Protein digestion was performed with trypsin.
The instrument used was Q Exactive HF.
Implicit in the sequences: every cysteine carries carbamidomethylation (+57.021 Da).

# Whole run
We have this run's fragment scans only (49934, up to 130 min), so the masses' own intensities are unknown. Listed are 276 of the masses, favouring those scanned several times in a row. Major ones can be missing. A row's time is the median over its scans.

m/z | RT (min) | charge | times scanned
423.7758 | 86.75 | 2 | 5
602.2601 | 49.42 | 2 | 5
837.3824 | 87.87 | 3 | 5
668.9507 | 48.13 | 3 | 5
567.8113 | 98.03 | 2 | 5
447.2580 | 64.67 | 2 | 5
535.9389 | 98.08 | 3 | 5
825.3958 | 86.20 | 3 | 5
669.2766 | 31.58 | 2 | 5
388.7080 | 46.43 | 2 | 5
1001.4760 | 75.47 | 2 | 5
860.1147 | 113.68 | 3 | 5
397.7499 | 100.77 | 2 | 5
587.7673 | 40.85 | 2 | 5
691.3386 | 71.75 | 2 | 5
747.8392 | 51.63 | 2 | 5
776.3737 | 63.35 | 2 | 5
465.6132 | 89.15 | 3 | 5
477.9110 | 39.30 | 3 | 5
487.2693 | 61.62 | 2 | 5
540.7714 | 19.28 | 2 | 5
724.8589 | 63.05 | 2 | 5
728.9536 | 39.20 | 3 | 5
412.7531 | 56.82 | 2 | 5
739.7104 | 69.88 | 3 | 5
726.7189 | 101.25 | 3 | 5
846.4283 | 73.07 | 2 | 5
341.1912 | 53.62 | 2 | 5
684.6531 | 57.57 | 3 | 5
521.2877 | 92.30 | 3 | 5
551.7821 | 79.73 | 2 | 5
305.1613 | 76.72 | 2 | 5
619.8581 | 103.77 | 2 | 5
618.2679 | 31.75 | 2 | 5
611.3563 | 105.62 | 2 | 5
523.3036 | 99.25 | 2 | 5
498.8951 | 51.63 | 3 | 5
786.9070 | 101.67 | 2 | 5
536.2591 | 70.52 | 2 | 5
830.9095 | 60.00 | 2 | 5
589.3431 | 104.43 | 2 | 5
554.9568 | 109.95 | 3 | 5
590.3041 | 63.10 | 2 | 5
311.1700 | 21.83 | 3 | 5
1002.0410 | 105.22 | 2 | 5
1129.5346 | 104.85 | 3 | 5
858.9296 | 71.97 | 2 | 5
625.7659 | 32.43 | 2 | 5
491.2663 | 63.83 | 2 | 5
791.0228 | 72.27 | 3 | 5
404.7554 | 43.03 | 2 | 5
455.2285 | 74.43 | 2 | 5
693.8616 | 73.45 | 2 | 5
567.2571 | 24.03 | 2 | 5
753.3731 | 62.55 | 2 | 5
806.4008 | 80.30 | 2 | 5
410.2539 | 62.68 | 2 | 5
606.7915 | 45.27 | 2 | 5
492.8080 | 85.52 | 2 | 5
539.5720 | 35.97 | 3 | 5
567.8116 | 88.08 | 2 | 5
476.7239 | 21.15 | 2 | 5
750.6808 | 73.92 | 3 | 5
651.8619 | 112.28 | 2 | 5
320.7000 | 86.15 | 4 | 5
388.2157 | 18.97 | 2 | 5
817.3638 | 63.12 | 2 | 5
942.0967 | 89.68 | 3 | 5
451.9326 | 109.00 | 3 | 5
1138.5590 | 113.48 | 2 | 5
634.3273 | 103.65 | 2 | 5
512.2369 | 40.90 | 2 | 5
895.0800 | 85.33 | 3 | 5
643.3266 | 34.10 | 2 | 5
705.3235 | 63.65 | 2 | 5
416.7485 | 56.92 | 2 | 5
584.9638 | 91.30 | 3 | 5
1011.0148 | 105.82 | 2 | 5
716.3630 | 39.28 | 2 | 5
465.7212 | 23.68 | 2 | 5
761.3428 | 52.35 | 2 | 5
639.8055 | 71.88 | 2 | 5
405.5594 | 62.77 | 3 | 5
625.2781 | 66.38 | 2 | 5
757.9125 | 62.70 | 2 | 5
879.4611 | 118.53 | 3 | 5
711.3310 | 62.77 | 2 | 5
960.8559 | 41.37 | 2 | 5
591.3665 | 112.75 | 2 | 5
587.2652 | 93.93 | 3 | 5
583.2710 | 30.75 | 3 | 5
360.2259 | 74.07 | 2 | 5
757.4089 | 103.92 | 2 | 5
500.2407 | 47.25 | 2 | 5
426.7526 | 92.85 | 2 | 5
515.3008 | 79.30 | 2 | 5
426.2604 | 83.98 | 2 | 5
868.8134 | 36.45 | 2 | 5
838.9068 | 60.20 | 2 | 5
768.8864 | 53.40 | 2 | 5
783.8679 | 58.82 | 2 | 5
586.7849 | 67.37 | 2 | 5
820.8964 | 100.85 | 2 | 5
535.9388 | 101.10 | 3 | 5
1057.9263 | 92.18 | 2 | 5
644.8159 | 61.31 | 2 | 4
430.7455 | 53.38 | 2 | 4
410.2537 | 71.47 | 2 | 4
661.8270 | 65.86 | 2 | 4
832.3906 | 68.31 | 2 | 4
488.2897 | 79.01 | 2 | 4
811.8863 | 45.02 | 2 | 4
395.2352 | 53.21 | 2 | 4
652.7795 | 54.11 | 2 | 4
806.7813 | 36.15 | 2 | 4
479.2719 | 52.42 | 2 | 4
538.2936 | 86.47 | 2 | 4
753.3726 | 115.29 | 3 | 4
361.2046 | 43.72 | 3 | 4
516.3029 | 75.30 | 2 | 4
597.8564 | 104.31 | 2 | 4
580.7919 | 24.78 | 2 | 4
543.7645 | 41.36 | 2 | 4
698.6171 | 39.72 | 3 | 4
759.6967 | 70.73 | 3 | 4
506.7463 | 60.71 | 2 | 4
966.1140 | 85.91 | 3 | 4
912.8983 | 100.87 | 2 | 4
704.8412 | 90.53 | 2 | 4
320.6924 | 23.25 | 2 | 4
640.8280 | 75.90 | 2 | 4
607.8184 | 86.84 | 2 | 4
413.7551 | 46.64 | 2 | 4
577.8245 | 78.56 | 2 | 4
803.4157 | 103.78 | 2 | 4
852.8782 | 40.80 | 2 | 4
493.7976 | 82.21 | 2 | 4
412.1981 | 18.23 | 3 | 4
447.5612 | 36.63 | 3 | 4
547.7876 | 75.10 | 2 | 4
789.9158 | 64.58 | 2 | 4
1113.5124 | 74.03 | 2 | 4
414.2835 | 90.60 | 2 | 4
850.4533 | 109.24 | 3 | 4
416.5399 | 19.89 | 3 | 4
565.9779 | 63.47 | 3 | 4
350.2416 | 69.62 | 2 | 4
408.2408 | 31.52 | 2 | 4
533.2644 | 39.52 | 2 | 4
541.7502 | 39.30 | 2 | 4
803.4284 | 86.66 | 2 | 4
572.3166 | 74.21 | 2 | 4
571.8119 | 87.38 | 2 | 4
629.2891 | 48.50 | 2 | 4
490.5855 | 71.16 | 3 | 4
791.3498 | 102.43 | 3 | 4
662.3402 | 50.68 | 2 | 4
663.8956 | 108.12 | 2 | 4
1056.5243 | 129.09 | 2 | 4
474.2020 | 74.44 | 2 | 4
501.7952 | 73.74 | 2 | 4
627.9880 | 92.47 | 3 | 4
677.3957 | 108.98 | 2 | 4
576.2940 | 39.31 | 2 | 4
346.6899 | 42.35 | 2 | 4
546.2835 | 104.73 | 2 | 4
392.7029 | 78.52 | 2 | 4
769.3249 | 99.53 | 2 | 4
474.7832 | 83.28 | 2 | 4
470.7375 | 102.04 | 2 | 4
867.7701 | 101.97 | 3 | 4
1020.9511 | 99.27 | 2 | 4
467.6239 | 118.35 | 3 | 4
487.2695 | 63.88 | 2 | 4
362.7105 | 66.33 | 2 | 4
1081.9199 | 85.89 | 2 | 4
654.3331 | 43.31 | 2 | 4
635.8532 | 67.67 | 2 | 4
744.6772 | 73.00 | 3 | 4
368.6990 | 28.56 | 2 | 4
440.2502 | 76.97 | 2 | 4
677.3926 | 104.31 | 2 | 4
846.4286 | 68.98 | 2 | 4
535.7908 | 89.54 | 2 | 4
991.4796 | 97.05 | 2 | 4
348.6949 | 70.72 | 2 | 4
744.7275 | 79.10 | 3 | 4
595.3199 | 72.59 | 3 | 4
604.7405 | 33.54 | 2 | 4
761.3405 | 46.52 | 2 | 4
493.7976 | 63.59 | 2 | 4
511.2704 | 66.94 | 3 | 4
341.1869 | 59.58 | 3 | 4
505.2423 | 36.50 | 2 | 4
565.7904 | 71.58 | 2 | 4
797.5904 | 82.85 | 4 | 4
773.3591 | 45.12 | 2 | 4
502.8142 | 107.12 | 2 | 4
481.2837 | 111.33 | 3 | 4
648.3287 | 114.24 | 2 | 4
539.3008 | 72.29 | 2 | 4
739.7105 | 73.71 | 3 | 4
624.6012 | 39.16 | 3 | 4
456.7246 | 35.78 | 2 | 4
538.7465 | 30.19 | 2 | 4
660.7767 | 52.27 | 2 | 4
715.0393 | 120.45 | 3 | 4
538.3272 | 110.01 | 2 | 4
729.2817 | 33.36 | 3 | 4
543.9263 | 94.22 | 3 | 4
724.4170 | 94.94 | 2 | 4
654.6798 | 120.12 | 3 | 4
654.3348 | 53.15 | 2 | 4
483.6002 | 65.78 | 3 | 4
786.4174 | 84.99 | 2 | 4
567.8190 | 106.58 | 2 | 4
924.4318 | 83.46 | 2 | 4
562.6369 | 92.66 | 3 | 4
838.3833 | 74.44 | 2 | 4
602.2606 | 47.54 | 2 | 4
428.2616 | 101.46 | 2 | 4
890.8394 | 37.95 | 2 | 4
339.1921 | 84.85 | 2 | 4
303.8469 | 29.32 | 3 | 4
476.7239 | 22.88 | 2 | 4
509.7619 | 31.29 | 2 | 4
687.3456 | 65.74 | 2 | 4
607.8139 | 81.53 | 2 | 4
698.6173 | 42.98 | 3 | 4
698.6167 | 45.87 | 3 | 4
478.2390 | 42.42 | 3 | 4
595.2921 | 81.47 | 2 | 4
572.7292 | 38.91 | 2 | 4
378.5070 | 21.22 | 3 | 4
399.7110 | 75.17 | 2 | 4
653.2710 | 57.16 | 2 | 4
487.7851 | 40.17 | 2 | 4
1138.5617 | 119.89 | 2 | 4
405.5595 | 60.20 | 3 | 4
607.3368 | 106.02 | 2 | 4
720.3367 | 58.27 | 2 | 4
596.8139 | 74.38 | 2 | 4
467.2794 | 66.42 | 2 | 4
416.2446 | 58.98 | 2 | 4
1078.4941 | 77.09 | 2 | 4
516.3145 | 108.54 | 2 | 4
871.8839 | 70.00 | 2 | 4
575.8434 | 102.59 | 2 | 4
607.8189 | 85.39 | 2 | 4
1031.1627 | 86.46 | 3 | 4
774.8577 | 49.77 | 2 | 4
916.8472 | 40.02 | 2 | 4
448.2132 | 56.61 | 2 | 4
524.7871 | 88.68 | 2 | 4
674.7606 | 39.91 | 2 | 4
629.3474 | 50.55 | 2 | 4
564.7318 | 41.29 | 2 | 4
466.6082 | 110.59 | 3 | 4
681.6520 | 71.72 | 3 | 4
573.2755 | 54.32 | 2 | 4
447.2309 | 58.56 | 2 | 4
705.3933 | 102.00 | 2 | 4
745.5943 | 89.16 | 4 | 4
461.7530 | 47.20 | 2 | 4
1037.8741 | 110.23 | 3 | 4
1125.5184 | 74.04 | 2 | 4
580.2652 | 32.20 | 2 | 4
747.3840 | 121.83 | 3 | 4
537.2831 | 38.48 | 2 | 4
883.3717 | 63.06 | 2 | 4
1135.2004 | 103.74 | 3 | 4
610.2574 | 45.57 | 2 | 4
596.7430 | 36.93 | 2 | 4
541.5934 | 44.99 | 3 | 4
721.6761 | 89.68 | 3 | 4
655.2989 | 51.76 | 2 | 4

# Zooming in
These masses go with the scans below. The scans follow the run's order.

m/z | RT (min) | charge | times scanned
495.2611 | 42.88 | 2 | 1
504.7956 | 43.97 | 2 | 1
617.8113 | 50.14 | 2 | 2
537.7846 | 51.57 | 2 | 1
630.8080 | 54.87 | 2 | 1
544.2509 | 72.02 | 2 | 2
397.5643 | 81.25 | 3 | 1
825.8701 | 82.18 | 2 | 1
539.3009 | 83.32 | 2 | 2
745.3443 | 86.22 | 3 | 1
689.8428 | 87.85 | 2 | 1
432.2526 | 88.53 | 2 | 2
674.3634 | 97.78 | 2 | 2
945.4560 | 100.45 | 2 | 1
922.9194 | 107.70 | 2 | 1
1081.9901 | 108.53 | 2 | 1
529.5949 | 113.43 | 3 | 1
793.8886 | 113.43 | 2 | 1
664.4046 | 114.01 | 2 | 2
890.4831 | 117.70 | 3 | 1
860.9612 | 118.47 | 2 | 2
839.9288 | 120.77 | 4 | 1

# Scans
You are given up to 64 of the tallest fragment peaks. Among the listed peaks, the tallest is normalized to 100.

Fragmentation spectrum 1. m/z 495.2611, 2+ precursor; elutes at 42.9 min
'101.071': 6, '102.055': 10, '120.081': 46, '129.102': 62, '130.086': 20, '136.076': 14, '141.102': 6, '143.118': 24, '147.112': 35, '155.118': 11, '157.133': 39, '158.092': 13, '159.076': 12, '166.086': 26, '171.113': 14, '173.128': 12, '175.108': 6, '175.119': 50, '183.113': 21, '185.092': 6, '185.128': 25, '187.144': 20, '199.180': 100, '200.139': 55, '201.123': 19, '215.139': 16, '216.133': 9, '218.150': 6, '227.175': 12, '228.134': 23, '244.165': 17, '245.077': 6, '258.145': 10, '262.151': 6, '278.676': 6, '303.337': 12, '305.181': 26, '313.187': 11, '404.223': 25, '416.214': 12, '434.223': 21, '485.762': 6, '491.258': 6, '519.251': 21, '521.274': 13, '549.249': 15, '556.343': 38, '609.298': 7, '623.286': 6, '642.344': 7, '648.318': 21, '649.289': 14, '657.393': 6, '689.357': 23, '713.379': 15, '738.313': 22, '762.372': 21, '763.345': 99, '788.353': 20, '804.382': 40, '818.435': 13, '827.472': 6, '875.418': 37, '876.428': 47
Peak annotations: {"y1": 147.112, "y2": 218.150, "y3": 305.181, "y4": 434.223, "y5": 549.249, "y6": 648.318, "y7": 763.345, "y8": 876.428, "b2": 227.175, "y1-18": 129.102, "y1-17": 130.086, "y2-18": 200.139, "y2-17": 201.123, "y4-18": 416.214, "a2": 199.180, "immonium E": 102.055}
Proposed peptides:
- IIDVDESAK | 0.99
Likely interfering peptide: IADGLDAASR [z=2] - y1 175.119, b2 185.128, y2 262.151, y4 404.223, y5 519.251, y7 689.357, y8 804.382, y9 875.418

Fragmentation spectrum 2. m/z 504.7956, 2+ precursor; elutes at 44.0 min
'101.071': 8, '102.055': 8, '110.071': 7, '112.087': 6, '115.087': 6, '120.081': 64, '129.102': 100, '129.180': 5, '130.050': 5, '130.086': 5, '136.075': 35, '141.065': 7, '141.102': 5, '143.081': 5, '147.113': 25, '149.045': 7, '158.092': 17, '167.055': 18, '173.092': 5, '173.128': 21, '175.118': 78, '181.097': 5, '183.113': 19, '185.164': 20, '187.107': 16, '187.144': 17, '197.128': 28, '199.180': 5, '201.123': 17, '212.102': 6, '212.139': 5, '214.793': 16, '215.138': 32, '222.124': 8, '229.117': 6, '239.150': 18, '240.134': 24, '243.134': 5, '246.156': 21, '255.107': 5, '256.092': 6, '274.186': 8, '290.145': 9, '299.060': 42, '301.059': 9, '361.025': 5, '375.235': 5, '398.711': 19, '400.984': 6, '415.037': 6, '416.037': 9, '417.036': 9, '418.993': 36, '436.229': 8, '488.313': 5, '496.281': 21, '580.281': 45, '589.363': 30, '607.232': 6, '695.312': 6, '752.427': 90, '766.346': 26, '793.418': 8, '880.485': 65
Peak annotations: {"y1": 175.118, "y2": 274.186, "y3": 375.235, "y4": 488.313, "y5": 589.363, "y6": 752.427, "y7": 880.485, "y1-17": 158.092, "b2-18": 239.150, "b2-17": 240.134, "precursor-17^2": 496.281, "immonium Q": 101.071, "immonium R-17": 112.087, "immonium Y": 136.075}
Proposed peptides:
- KQYTLTVR | 0.99

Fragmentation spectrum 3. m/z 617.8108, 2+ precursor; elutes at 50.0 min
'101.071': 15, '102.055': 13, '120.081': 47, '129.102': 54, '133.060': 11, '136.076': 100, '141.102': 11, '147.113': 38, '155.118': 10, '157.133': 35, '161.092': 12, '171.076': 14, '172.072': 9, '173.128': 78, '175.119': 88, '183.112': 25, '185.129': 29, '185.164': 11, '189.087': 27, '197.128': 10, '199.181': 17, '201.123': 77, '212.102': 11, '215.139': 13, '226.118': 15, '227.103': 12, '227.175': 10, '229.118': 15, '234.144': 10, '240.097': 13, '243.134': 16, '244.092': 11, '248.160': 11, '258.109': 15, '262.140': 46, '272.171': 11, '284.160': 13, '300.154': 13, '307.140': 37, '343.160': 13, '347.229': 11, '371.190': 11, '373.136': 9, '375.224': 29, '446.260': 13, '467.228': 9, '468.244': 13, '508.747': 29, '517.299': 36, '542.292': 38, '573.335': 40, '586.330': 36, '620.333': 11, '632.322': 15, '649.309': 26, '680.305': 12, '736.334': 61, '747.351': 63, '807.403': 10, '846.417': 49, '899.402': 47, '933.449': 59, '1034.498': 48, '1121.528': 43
Peak annotations: {"y1": 147.113, "y2": 262.140, "y3": 375.224, "y4": 446.260, "y5": 517.299, "y6": 632.322, "y7": 747.351, "y8": 846.417, "y9": 933.449, "y9^2": 467.228, "y10": 1034.498, "y11": 1121.528, "b2": 201.123, "y1-18": 129.102, "y10-18^2": 508.747, "b2-18": 183.112, "b3-18": 284.160, "b4-18": 371.190, "a2": 173.128, "int DAA": 258.109, "int AID": 300.154, "int DDAA": 373.136}
Proposed peptides:
- LSTSVDDAAIDK | 0.99

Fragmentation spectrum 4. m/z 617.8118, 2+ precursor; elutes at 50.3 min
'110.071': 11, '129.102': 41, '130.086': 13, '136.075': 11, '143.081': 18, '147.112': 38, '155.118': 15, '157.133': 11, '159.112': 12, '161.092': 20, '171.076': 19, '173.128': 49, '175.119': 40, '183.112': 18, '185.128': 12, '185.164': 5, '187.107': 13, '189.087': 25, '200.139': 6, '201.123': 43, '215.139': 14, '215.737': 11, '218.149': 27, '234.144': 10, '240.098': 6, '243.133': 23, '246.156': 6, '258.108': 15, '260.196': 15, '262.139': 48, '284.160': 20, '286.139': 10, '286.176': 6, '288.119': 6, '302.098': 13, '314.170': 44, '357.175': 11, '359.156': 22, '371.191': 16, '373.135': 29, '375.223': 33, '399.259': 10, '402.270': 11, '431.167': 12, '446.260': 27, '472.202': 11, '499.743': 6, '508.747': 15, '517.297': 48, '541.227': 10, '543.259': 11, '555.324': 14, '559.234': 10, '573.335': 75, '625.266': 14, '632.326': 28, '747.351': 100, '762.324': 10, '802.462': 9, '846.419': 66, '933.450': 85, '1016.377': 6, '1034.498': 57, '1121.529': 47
Same precursor as scan 3 and at about the same time. The peaks in common include scan 3's y4, y5, y6, y7, y8, y9, y10 and y11.
Peak annotations: {"y1": 147.112, "y2": 262.139, "y3": 375.223, "y4": 446.260, "y5": 517.297, "y6": 632.326, "y7": 747.351, "y8": 846.419, "y9": 933.450, "y10": 1034.498, "y11": 1121.529, "b2": 201.123, "y1-18": 129.102, "y1-17": 130.086, "y10-18^2": 508.747, "b2-18": 183.112, "b3-18": 284.160, "b4-18": 371.191, "a2": 173.128, "int AA": 143.081, "int AI-28": 157.133, "int SV-28": 159.112, "int ST-28": 161.092, "int ST-18": 171.076, "int AI": 185.128, "int SV": 187.107, "int ST": 189.087, "int DAA": 258.108, "int DDA": 302.098, "int DDAA": 373.135}
Proposed peptides:
- LSTSVDDAAIDK | 0.99

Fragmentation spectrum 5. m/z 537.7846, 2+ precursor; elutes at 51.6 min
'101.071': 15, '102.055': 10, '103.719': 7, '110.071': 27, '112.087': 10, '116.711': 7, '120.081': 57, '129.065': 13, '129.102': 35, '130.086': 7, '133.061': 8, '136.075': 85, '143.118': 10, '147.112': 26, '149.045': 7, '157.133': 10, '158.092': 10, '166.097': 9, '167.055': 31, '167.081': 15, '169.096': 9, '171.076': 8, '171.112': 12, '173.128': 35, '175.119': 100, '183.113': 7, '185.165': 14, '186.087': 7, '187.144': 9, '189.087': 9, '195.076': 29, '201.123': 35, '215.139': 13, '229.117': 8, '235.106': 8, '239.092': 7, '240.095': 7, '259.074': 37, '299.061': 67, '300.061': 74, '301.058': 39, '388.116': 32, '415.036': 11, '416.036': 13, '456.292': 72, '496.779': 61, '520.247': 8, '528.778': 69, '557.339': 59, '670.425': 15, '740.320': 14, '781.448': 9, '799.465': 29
Peak annotations: {"y1": 175.119, "y4": 456.292, "y5": 557.339, "y6": 670.425, "y7": 799.465, "y1-17": 158.092, "y7-18": 781.448, "b2-17": 259.074, "b3-17": 388.116, "a1": 101.071, "precursor-18^2": 528.778, "immonium E": 102.055, "immonium R-17": 112.087}
Proposed peptides:
- QM[+15.9949]EITPAIR | 0.95

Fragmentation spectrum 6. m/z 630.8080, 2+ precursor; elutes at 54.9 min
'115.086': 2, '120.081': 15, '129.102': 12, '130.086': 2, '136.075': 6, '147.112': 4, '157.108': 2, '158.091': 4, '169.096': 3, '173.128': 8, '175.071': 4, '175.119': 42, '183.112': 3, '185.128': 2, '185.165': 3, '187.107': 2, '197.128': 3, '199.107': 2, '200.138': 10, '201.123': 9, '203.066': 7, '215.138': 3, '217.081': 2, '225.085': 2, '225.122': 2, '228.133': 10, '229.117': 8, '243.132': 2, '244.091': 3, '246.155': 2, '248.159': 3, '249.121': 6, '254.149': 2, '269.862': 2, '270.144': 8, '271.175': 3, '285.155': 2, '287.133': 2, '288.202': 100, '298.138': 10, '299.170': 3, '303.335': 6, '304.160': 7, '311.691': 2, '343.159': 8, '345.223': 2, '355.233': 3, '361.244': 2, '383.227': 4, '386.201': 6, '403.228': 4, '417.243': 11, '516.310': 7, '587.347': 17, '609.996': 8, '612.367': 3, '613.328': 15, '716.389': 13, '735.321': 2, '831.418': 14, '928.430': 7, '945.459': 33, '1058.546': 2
Peak annotations: {"y1": 175.119, "y2": 304.160, "y3": 417.243, "y4": 516.310, "y5": 587.347, "y6": 716.389, "y7": 831.418, "y8": 945.459, "y9": 1058.546, "b2": 203.066, "y1-18": 157.108, "y1-17": 158.091, "y2-17": 287.133, "y8-17": 928.430, "b3-18": 298.138, "a2": 175.071, "int IND": 343.159}
Proposed peptides:
- DSINDEAVIER | 0.99

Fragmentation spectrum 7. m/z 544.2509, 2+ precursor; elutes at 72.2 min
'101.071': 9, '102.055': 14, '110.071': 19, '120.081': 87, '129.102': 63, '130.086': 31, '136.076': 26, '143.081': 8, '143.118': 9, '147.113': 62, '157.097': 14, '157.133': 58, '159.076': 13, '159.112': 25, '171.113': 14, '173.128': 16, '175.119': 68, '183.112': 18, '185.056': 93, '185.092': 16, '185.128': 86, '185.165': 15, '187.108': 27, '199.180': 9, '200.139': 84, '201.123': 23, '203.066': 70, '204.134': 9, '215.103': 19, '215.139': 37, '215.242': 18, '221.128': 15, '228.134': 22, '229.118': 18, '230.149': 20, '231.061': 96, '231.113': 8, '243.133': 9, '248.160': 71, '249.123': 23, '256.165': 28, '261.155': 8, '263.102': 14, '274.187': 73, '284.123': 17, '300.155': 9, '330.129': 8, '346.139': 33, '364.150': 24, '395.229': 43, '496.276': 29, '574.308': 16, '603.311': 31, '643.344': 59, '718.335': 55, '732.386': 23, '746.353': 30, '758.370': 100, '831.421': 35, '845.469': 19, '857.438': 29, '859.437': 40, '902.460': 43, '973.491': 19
Peak annotations: {"y1": 147.113, "y2": 248.160, "y3": 395.229, "y4": 496.276, "y5": 643.344, "y6": 758.370, "y7": 857.438, "b2": 231.061, "b3": 330.129, "y1-18": 129.102, "y1-17": 130.086, "y2-18": 230.149, "a2": 203.066, "int DFT-18": 346.139, "int DFT": 364.150, "immonium F": 120.081}
Proposed peptides:
- DDVDFTFTK | 0.99

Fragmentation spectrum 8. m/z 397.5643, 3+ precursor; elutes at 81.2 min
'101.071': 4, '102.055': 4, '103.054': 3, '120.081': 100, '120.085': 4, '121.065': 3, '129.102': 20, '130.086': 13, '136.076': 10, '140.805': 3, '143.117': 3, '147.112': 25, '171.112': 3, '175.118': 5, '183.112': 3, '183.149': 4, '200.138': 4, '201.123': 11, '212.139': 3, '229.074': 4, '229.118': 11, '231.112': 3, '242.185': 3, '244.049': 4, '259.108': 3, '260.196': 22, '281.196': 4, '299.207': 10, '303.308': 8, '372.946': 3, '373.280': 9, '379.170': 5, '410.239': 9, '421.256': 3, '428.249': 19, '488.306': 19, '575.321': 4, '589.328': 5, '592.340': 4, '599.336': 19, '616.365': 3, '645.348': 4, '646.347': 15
Peak annotations: {"y1": 147.112, "y2": 260.196, "y3": 373.280, "y4": 488.306, "y5": 616.365, "b2": 200.138, "b3": 299.207, "b4": 428.249, "b5": 575.321, "y1-18": 129.102, "y1-17": 130.086, "y2-18": 242.185, "y5-17": 599.336, "b2-17": 183.112, "b3-18": 281.196, "b4-18": 410.239, "int AV-28": 143.117, "int AV": 171.112, "int VE-28": 201.123, "int VE": 229.118, "immonium Q": 101.071, "immonium E": 102.055, "immonium F": 120.081}
Proposed peptides:
- KAVEFQDILK | 0.99

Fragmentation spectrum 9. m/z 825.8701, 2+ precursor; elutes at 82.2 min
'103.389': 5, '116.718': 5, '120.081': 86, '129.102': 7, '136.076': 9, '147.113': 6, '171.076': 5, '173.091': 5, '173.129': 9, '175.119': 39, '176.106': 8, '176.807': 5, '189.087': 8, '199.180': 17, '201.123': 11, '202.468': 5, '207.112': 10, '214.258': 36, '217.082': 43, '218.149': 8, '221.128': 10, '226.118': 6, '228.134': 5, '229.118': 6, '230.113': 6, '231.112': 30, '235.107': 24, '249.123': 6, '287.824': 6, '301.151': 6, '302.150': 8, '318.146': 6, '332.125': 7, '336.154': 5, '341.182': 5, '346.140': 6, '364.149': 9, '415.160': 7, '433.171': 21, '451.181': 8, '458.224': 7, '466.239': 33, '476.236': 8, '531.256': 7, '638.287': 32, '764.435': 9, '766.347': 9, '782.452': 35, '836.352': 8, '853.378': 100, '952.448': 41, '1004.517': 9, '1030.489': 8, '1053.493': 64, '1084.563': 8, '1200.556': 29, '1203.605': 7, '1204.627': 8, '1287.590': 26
Peak annotations: {"y1": 175.119, "y3": 466.239, "y5": 638.287, "y6": 766.347, "y7": 853.378, "y8": 952.448, "y9": 1053.493, "y10": 1200.556, "y11": 1287.590, "b2": 217.082, "b3": 364.149, "b4": 451.181, "y7-17": 836.352, "b3-18": 346.140, "b4-18": 433.171, "a2": 189.087, "a3": 336.154, "int TV-28": 173.129, "int TV": 201.123, "int FS-28": 207.112, "int FT-28": 221.128, "int FT-18": 231.112, "int FS": 235.107, "int FT": 249.123, "immonium F": 120.081, "immonium Y": 136.076}
Proposed peptides:
- TDFSFTVSQGDYQR | 0.99

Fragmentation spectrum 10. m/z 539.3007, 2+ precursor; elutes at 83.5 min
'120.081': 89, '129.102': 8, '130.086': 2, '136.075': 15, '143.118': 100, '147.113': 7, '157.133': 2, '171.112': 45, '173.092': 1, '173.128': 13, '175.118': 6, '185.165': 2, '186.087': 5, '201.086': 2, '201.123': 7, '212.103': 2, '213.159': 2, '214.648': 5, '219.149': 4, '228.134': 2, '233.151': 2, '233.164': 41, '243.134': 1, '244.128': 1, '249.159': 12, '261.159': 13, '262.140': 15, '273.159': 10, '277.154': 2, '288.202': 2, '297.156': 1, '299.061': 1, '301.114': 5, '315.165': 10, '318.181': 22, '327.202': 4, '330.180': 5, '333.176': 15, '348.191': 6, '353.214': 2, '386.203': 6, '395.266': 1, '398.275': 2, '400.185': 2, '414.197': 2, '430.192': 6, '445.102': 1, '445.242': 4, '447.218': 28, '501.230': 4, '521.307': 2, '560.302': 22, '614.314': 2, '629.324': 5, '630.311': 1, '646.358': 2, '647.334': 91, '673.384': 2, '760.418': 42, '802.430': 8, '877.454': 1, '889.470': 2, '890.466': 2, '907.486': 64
Peak annotations: {"y1": 147.113, "y2": 262.140, "y3": 333.176, "y4": 447.218, "y5": 560.302, "y6": 647.334, "y7": 760.418, "y8": 907.486, "b2": 171.112, "b3": 318.181, "y1-18": 129.102, "y1-17": 130.086, "y2-18": 244.128, "y3-18": 315.165, "y4-17": 430.192, "y6-18": 629.324, "y6-17": 630.311, "y8-18": 889.470, "y8-17": 890.466, "y8-18^2": 445.242, "a2": 143.118, "int LS-28": 173.128, "int NA": 186.087, "int LS": 201.123, "int LN": 228.134, "int FL-28": 233.164, "int FL": 261.159, "int NAD": 301.114, "int FLS-18": 330.180, "int FLS": 348.191, "int SLNA": 386.203, "int LNAD": 414.197, "immonium F": 120.081}
Proposed peptides:
- AVFLSLNADK | 0.99

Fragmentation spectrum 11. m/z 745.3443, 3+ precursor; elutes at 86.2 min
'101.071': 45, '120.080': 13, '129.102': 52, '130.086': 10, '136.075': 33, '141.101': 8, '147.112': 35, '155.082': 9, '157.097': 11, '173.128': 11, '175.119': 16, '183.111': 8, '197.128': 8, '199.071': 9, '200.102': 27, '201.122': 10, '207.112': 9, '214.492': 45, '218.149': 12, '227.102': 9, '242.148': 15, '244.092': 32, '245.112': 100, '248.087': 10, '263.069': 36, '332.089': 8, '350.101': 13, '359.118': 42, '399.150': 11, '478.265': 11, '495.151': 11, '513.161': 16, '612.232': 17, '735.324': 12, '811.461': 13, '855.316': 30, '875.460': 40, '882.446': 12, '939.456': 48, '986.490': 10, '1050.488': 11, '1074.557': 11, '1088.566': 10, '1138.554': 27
Peak annotations: {"y1": 147.112, "y2": 218.149, "y4": 478.265, "y11": 1138.554, "b2": 263.069, "b3": 350.101, "b4": 513.161, "b5": 612.232, "b7": 855.316, "y1-18": 129.102, "y1-17": 130.086, "y2-17": 201.122, "y11-64": 1074.557, "b2-64": 199.071, "b3-18": 332.089, "b4-18": 495.151, "immonium Q": 101.071, "immonium Y": 136.075}
Proposed peptides:
- M[+15.9949]DSYVDQLQSQGGSMIM[+15.9949]LAK | 0.80
- M[+15.9949]DSYVDQLQSQGGSM[+15.9949]IMLAK | 0.10

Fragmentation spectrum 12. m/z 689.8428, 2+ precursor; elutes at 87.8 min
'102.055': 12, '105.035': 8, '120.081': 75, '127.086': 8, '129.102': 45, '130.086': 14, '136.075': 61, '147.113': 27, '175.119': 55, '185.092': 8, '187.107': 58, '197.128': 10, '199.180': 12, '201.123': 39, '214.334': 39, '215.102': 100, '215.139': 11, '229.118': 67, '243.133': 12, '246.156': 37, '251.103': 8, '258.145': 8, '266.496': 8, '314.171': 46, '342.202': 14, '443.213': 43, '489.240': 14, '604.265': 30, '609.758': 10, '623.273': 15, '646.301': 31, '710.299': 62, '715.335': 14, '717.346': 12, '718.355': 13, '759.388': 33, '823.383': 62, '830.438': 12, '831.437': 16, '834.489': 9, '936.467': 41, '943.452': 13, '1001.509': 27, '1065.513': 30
Peak annotations: {"y1": 147.113, "y5": 623.273, "y6": 710.299, "y7": 823.383, "y8": 936.467, "y9": 1065.513, "b2": 215.102, "b3": 314.171, "b4": 443.213, "y1-18": 129.102, "y1-17": 130.086, "y2-18": 258.145, "y6-64": 646.301, "y7-64": 759.388, "y9-64": 1001.509, "a2": 187.107, "int VEL": 342.202, "immonium E": 102.055}
Proposed peptides:
- DVVELISAM[+15.9949]EEK | 0.99

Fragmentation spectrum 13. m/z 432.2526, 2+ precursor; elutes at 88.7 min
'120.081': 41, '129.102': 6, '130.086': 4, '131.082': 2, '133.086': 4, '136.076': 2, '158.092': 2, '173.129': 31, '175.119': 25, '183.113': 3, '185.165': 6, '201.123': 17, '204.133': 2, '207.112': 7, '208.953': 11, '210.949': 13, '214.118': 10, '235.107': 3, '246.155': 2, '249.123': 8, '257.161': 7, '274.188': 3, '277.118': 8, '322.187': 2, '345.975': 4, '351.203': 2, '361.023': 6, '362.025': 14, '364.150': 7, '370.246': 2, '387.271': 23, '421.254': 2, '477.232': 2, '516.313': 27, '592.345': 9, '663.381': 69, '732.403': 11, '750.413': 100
Peak annotations: {"y1": 175.119, "y2": 274.188, "y3": 387.271, "y4": 516.313, "y5": 663.381, "y6": 750.413, "b2": 201.123, "b4": 477.232, "y1-17": 158.092, "y2-17": 257.161, "y3-17": 370.246, "y6-18": 732.403, "b2-18": 183.113, "a2": 173.129, "int SF-28": 207.112, "int SF": 235.107, "int FE-28": 249.123, "int FE": 277.118, "int SFE": 364.150, "immonium F": 120.081}
Proposed peptides:
- ISFELVR | 0.99

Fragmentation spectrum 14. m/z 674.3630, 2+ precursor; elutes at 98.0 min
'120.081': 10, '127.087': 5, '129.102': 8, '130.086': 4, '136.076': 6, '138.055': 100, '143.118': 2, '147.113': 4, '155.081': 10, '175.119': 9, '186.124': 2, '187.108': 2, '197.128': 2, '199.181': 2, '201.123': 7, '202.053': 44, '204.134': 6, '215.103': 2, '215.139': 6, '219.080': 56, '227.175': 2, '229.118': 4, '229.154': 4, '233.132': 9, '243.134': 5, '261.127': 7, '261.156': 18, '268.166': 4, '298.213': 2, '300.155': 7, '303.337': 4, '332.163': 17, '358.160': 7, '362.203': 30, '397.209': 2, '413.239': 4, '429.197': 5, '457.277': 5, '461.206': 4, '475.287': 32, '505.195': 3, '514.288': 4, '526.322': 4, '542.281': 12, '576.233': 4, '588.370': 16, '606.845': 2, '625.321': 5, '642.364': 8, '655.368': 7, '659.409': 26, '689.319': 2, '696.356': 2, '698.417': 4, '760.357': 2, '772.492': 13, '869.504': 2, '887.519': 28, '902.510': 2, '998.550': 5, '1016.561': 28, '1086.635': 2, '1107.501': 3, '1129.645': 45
Peak annotations: {"y1": 147.113, "y2": 204.134, "y3": 261.156, "y4": 362.203, "y5": 475.287, "y6": 588.370, "y7": 659.409, "y8": 772.492, "y9": 887.519, "y10": 1016.561, "y11": 1129.645, "b2": 219.080, "b3": 332.163, "b4": 461.206, "b5": 576.233, "b6": 689.319, "b7": 760.357, "y1-18": 129.102, "y1-17": 130.086, "y2-18": 186.124, "y2-17": 187.108, "y5-18": 457.277, "y9-18": 869.504, "y10-18": 998.550, "b2-64": 155.081, "b3-64": 268.166, "b4-64": 397.209, "b6-64": 625.321, "b7-64": 696.356, "precursor-64^2": 642.364, "int LT-18": 197.128, "int IL-28": 199.181, "int DI-28": 201.123, "int LT": 215.139, "int IL": 227.175, "int DI": 229.118, "int M[+15.9949]L-28": 233.132, "int LE": 243.134, "int M[+15.9949]L": 261.127, "int IAI": 298.213, "int DIA": 300.155, "int LED": 358.160, "int DIAI": 413.239, "int EDIA": 429.197, "int M[+15.9949]LED": 505.195}
Proposed peptides:
- AM[+15.9949]LEDIAILTGGK | 0.99

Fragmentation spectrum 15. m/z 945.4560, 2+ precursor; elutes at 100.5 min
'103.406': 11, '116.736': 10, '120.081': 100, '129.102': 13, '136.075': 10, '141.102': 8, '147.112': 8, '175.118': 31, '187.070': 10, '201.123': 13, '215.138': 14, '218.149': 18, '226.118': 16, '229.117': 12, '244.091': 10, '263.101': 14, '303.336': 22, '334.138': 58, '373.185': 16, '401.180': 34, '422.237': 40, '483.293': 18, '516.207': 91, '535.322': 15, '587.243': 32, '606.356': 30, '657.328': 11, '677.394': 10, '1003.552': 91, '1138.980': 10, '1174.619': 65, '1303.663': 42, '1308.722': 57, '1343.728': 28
Peak annotations: {"y1": 147.112, "y2": 218.149, "y4": 422.237, "y5": 535.322, "y6": 606.356, "y7": 677.394, "y10": 1003.552, "y12": 1174.619, "y13": 1303.663, "b4": 401.180, "b5": 516.207, "b6": 587.243, "y1-18": 129.102, "y2-17": 201.123, "a3": 226.118, "a4": 373.185, "int DA": 187.070, "int FD": 263.101, "int AFD": 334.138, "immonium F": 120.081}
Proposed peptides:
- [-17.0265]-QAAFDAEGNPTQAALGFAK | 0.99

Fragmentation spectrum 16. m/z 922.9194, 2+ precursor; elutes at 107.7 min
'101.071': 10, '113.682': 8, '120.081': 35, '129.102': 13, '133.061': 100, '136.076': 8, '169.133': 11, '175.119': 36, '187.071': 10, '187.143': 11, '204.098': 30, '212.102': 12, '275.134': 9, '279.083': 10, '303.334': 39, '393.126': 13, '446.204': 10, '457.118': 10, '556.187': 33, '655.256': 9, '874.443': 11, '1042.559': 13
Peak annotations: none
Proposed peptides: unidentified

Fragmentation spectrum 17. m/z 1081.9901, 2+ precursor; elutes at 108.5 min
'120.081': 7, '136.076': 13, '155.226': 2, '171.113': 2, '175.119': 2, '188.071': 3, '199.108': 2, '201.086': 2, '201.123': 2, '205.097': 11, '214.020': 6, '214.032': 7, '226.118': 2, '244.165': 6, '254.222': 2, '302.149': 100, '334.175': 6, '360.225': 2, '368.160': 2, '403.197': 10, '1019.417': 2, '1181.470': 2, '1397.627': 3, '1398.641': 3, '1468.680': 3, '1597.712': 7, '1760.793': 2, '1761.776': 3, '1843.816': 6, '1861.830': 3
Peak annotations: {"y1": 205.097, "y2": 302.149, "y3": 403.197, "b2": 171.113, "b3": 334.175, "b12": 1397.627, "b13": 1468.680, "b14": 1597.712, "b15": 1760.793, "b16": 1861.830, "b16-18": 1843.816, "int TP": 199.108, "int AE": 201.086, "int VT": 201.123, "int GYF": 368.160, "immonium F": 120.081, "immonium Y": 136.076, "b12 13C": 1398.641}
Proposed peptides:
- LGYFVTESSEHFAEYTPW | 0.90

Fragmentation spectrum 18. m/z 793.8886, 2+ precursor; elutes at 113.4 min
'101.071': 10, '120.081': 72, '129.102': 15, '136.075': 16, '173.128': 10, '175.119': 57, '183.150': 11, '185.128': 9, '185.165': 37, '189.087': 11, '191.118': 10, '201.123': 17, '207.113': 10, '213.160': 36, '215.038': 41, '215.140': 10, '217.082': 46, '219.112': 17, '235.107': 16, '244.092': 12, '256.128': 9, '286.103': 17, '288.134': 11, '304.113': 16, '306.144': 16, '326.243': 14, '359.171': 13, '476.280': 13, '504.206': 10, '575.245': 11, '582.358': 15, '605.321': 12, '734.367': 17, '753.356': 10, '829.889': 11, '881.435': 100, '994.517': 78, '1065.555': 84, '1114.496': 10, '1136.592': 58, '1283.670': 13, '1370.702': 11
Peak annotations: {"y1": 175.119, "y4": 476.280, "y5": 605.321, "y6": 734.367, "y7": 881.435, "y8": 994.517, "y9": 1065.555, "y10": 1136.592, "y11": 1283.670, "y12": 1370.702, "b2": 217.082, "b3": 304.113, "b3-18": 286.103, "b5-18": 504.206, "b6-18": 575.245, "a2": 189.087, "int SL-28": 173.128, "int AL": 185.128, "int FA-28": 191.118, "int SL": 201.123, "int SF-28": 207.113, "int LT": 215.140, "int FA": 219.112, "int SF": 235.107, "int SFA-18": 288.134, "int SFA": 306.144, "immonium F": 120.081}
Proposed peptides:
- SESFAALFEESLTR | 0.99

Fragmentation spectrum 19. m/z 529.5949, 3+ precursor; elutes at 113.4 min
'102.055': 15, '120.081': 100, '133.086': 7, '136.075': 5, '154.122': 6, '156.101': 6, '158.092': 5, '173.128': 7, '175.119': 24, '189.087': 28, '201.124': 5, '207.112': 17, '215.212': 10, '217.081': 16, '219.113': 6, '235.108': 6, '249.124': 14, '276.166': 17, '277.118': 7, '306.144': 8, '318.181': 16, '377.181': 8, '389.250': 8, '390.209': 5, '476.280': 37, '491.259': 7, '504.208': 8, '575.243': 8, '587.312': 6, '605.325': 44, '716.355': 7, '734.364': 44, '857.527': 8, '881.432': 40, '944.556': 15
Same neutral mass as scan 18, at another charge and at about the same time. Recurring here: scan 18's b2, y1, y4, y5, y6 and y7.
Peak annotations: {"y1": 175.119, "y2": 276.166, "y3": 389.250, "y4": 476.280, "y5": 605.325, "y6": 734.364, "y7": 881.432, "b2": 217.081, "y1-17": 158.092, "y5-18": 587.312, "y6-18": 716.355, "b5-18": 504.208, "b6-18": 575.243, "a2": 189.087, "int SL-28": 173.128, "int SL": 201.124, "int SF-28": 207.112, "int FA": 219.113, "int SF": 235.108, "int FE-28": 249.124, "int FE": 277.118, "int SFA": 306.144, "int SFAA": 377.181, "immonium E": 102.055, "immonium F": 120.081}
Proposed peptides:
- SESFAALFEESLTR | 0.99

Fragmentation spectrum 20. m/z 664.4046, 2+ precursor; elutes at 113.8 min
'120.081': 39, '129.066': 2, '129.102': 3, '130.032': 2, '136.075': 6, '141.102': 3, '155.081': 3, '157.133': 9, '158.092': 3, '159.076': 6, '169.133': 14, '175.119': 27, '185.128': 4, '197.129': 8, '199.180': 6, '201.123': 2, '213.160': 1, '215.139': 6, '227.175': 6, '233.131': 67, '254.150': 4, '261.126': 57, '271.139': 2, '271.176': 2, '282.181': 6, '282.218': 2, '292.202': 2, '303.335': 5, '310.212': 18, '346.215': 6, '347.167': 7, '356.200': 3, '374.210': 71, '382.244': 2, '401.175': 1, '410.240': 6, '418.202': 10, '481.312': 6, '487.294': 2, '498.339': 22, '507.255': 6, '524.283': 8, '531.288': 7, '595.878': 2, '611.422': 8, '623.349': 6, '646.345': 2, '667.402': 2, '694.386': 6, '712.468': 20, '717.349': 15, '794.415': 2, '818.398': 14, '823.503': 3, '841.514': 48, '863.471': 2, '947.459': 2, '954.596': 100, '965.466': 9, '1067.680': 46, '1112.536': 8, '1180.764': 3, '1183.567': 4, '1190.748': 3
Peak annotations: {"y1": 175.119, "y4": 498.339, "y5": 611.422, "y6": 712.468, "y7": 841.514, "y8": 954.596, "y9": 1067.680, "y10": 1180.764, "b2": 261.126, "b3": 374.210, "b4": 487.294, "y1-17": 158.092, "y2-17": 271.176, "y4-17": 481.312, "y7-18": 823.503, "b2-64": 197.129, "b3-64": 310.212, "b3-18": 356.200, "a2": 233.131, "a3": 346.215, "int LI-28": 199.180, "int TL": 215.139, "int LI": 227.175}
Proposed peptides:
- M[+15.9949]LIIETLPLLR | 0.99

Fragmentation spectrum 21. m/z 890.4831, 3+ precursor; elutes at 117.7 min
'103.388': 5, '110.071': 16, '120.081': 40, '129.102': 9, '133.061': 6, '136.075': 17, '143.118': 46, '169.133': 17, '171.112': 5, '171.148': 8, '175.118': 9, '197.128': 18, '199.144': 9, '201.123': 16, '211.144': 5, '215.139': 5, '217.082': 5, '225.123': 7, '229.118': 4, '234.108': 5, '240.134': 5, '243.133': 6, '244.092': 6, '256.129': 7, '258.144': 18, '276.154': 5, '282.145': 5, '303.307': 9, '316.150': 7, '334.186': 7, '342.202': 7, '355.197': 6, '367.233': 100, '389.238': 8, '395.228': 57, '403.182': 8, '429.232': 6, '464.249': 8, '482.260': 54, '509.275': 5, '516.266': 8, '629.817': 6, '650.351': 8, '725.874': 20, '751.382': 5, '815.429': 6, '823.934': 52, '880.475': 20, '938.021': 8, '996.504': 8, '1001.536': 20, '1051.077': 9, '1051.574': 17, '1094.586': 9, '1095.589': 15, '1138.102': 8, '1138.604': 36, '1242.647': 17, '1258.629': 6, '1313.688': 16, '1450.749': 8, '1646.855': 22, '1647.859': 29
Peak annotations: {"y2": 276.154, "y3": 389.238, "y8": 996.504, "y9": 1095.589, "y10": 1242.647, "y11": 1313.688, "y12": 1450.749, "y12^2": 725.874, "y14": 1646.855, "y14^2": 823.934, "y15^2": 880.475, "y17^2": 1001.536, "y18^2": 1051.077, "y19^2": 1094.586, "y20^2": 1138.102, "b2": 225.123, "b3": 282.145, "b4": 395.228, "b5": 482.260, "y1-18": 129.102, "y2-18": 258.144, "y14-17^2": 815.429, "b5-18": 464.249, "b7-18": 650.351, "a2": 197.128, "a4": 367.233, "int LG-28": 143.118, "int LG": 171.112, "int IS": 201.123, "int LP": 211.144, "int EL-28": 215.139, "int VE": 229.118, "int EL": 243.133, "int DQ": 244.092, "int SVE": 316.150, "int PVH": 334.186, "int VEL": 342.202, "int SSVE": 403.182, "int SVEL": 429.232, "immonium H": 110.071, "immonium F": 120.081, "y18^2 13C": 1051.574, "y14 13C": 1647.859}
Proposed peptides:
- [-17.0265]-QLGISSVELLPVHAFVNDQHLLEK | 0.99

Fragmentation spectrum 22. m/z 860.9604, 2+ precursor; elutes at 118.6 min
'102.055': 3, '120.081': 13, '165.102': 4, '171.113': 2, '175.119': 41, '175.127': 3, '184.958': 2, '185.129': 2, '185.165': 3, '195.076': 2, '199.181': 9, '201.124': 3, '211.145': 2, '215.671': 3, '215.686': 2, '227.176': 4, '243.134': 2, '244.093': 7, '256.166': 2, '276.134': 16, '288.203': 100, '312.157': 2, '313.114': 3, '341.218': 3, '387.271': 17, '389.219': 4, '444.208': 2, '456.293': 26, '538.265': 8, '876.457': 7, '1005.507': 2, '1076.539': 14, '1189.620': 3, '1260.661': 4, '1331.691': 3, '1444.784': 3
Peak annotations: {"y1": 175.119, "y4": 456.293, "y8": 876.457, "y9": 1005.507, "y10": 1076.539, "y11": 1189.620, "y12": 1260.661, "y13": 1331.691, "y14": 1444.784, "b2": 276.134, "b3": 389.219, "int LA": 185.129, "int PL": 211.145, "int LAA": 256.166, "immonium E": 102.055, "immonium F": 120.081}
Proposed peptides:
- FQLAALAESAFDPLAR as its M+1 isotope | 0.99

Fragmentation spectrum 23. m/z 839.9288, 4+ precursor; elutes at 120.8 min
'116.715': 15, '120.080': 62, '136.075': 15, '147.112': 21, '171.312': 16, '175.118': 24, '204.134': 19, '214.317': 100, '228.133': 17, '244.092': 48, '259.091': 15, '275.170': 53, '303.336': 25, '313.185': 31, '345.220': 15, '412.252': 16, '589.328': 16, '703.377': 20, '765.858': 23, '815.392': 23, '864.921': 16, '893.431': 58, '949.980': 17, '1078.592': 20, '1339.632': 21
Peak annotations: none
Proposed peptides: unknown

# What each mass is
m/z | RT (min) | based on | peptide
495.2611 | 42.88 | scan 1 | IIDVDESAK
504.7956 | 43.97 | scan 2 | KQYTLTVR
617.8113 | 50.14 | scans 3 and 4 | LSTSVDDAAIDK
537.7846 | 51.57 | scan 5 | QM[+15.9949]EITPAIR
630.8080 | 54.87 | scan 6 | DSINDEAVIER
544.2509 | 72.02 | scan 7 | DDVDFTFTK
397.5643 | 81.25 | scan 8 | KAVEFQDILK
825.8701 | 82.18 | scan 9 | TDFSFTVSQGDYQR
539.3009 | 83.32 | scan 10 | AVFLSLNADK
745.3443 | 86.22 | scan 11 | M[+15.9949]DSYVDQLQSQGGSMIM[+15.9949]LAK (site uncertain)
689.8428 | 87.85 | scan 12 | DVVELISAM[+15.9949]EEK
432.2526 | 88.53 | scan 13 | ISFELVR
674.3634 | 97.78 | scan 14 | AM[+15.9949]LEDIAILTGGK
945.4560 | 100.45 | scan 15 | [-17.0265]-QAAFDAEGNPTQAALGFAK
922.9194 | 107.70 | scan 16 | unknown
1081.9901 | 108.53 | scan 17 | LGYFVTESSEHFAEYTPW
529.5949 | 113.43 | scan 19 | SESFAALFEESLTR
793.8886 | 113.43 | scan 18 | SESFAALFEESLTR
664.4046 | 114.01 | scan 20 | M[+15.9949]LIIETLPLLR
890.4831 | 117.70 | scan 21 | [-17.0265]-QLGISSVELLPVHAFVNDQHLLEK
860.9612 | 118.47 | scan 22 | FQLAALAESAFDPLAR as its M+1 isotope
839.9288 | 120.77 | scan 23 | unknown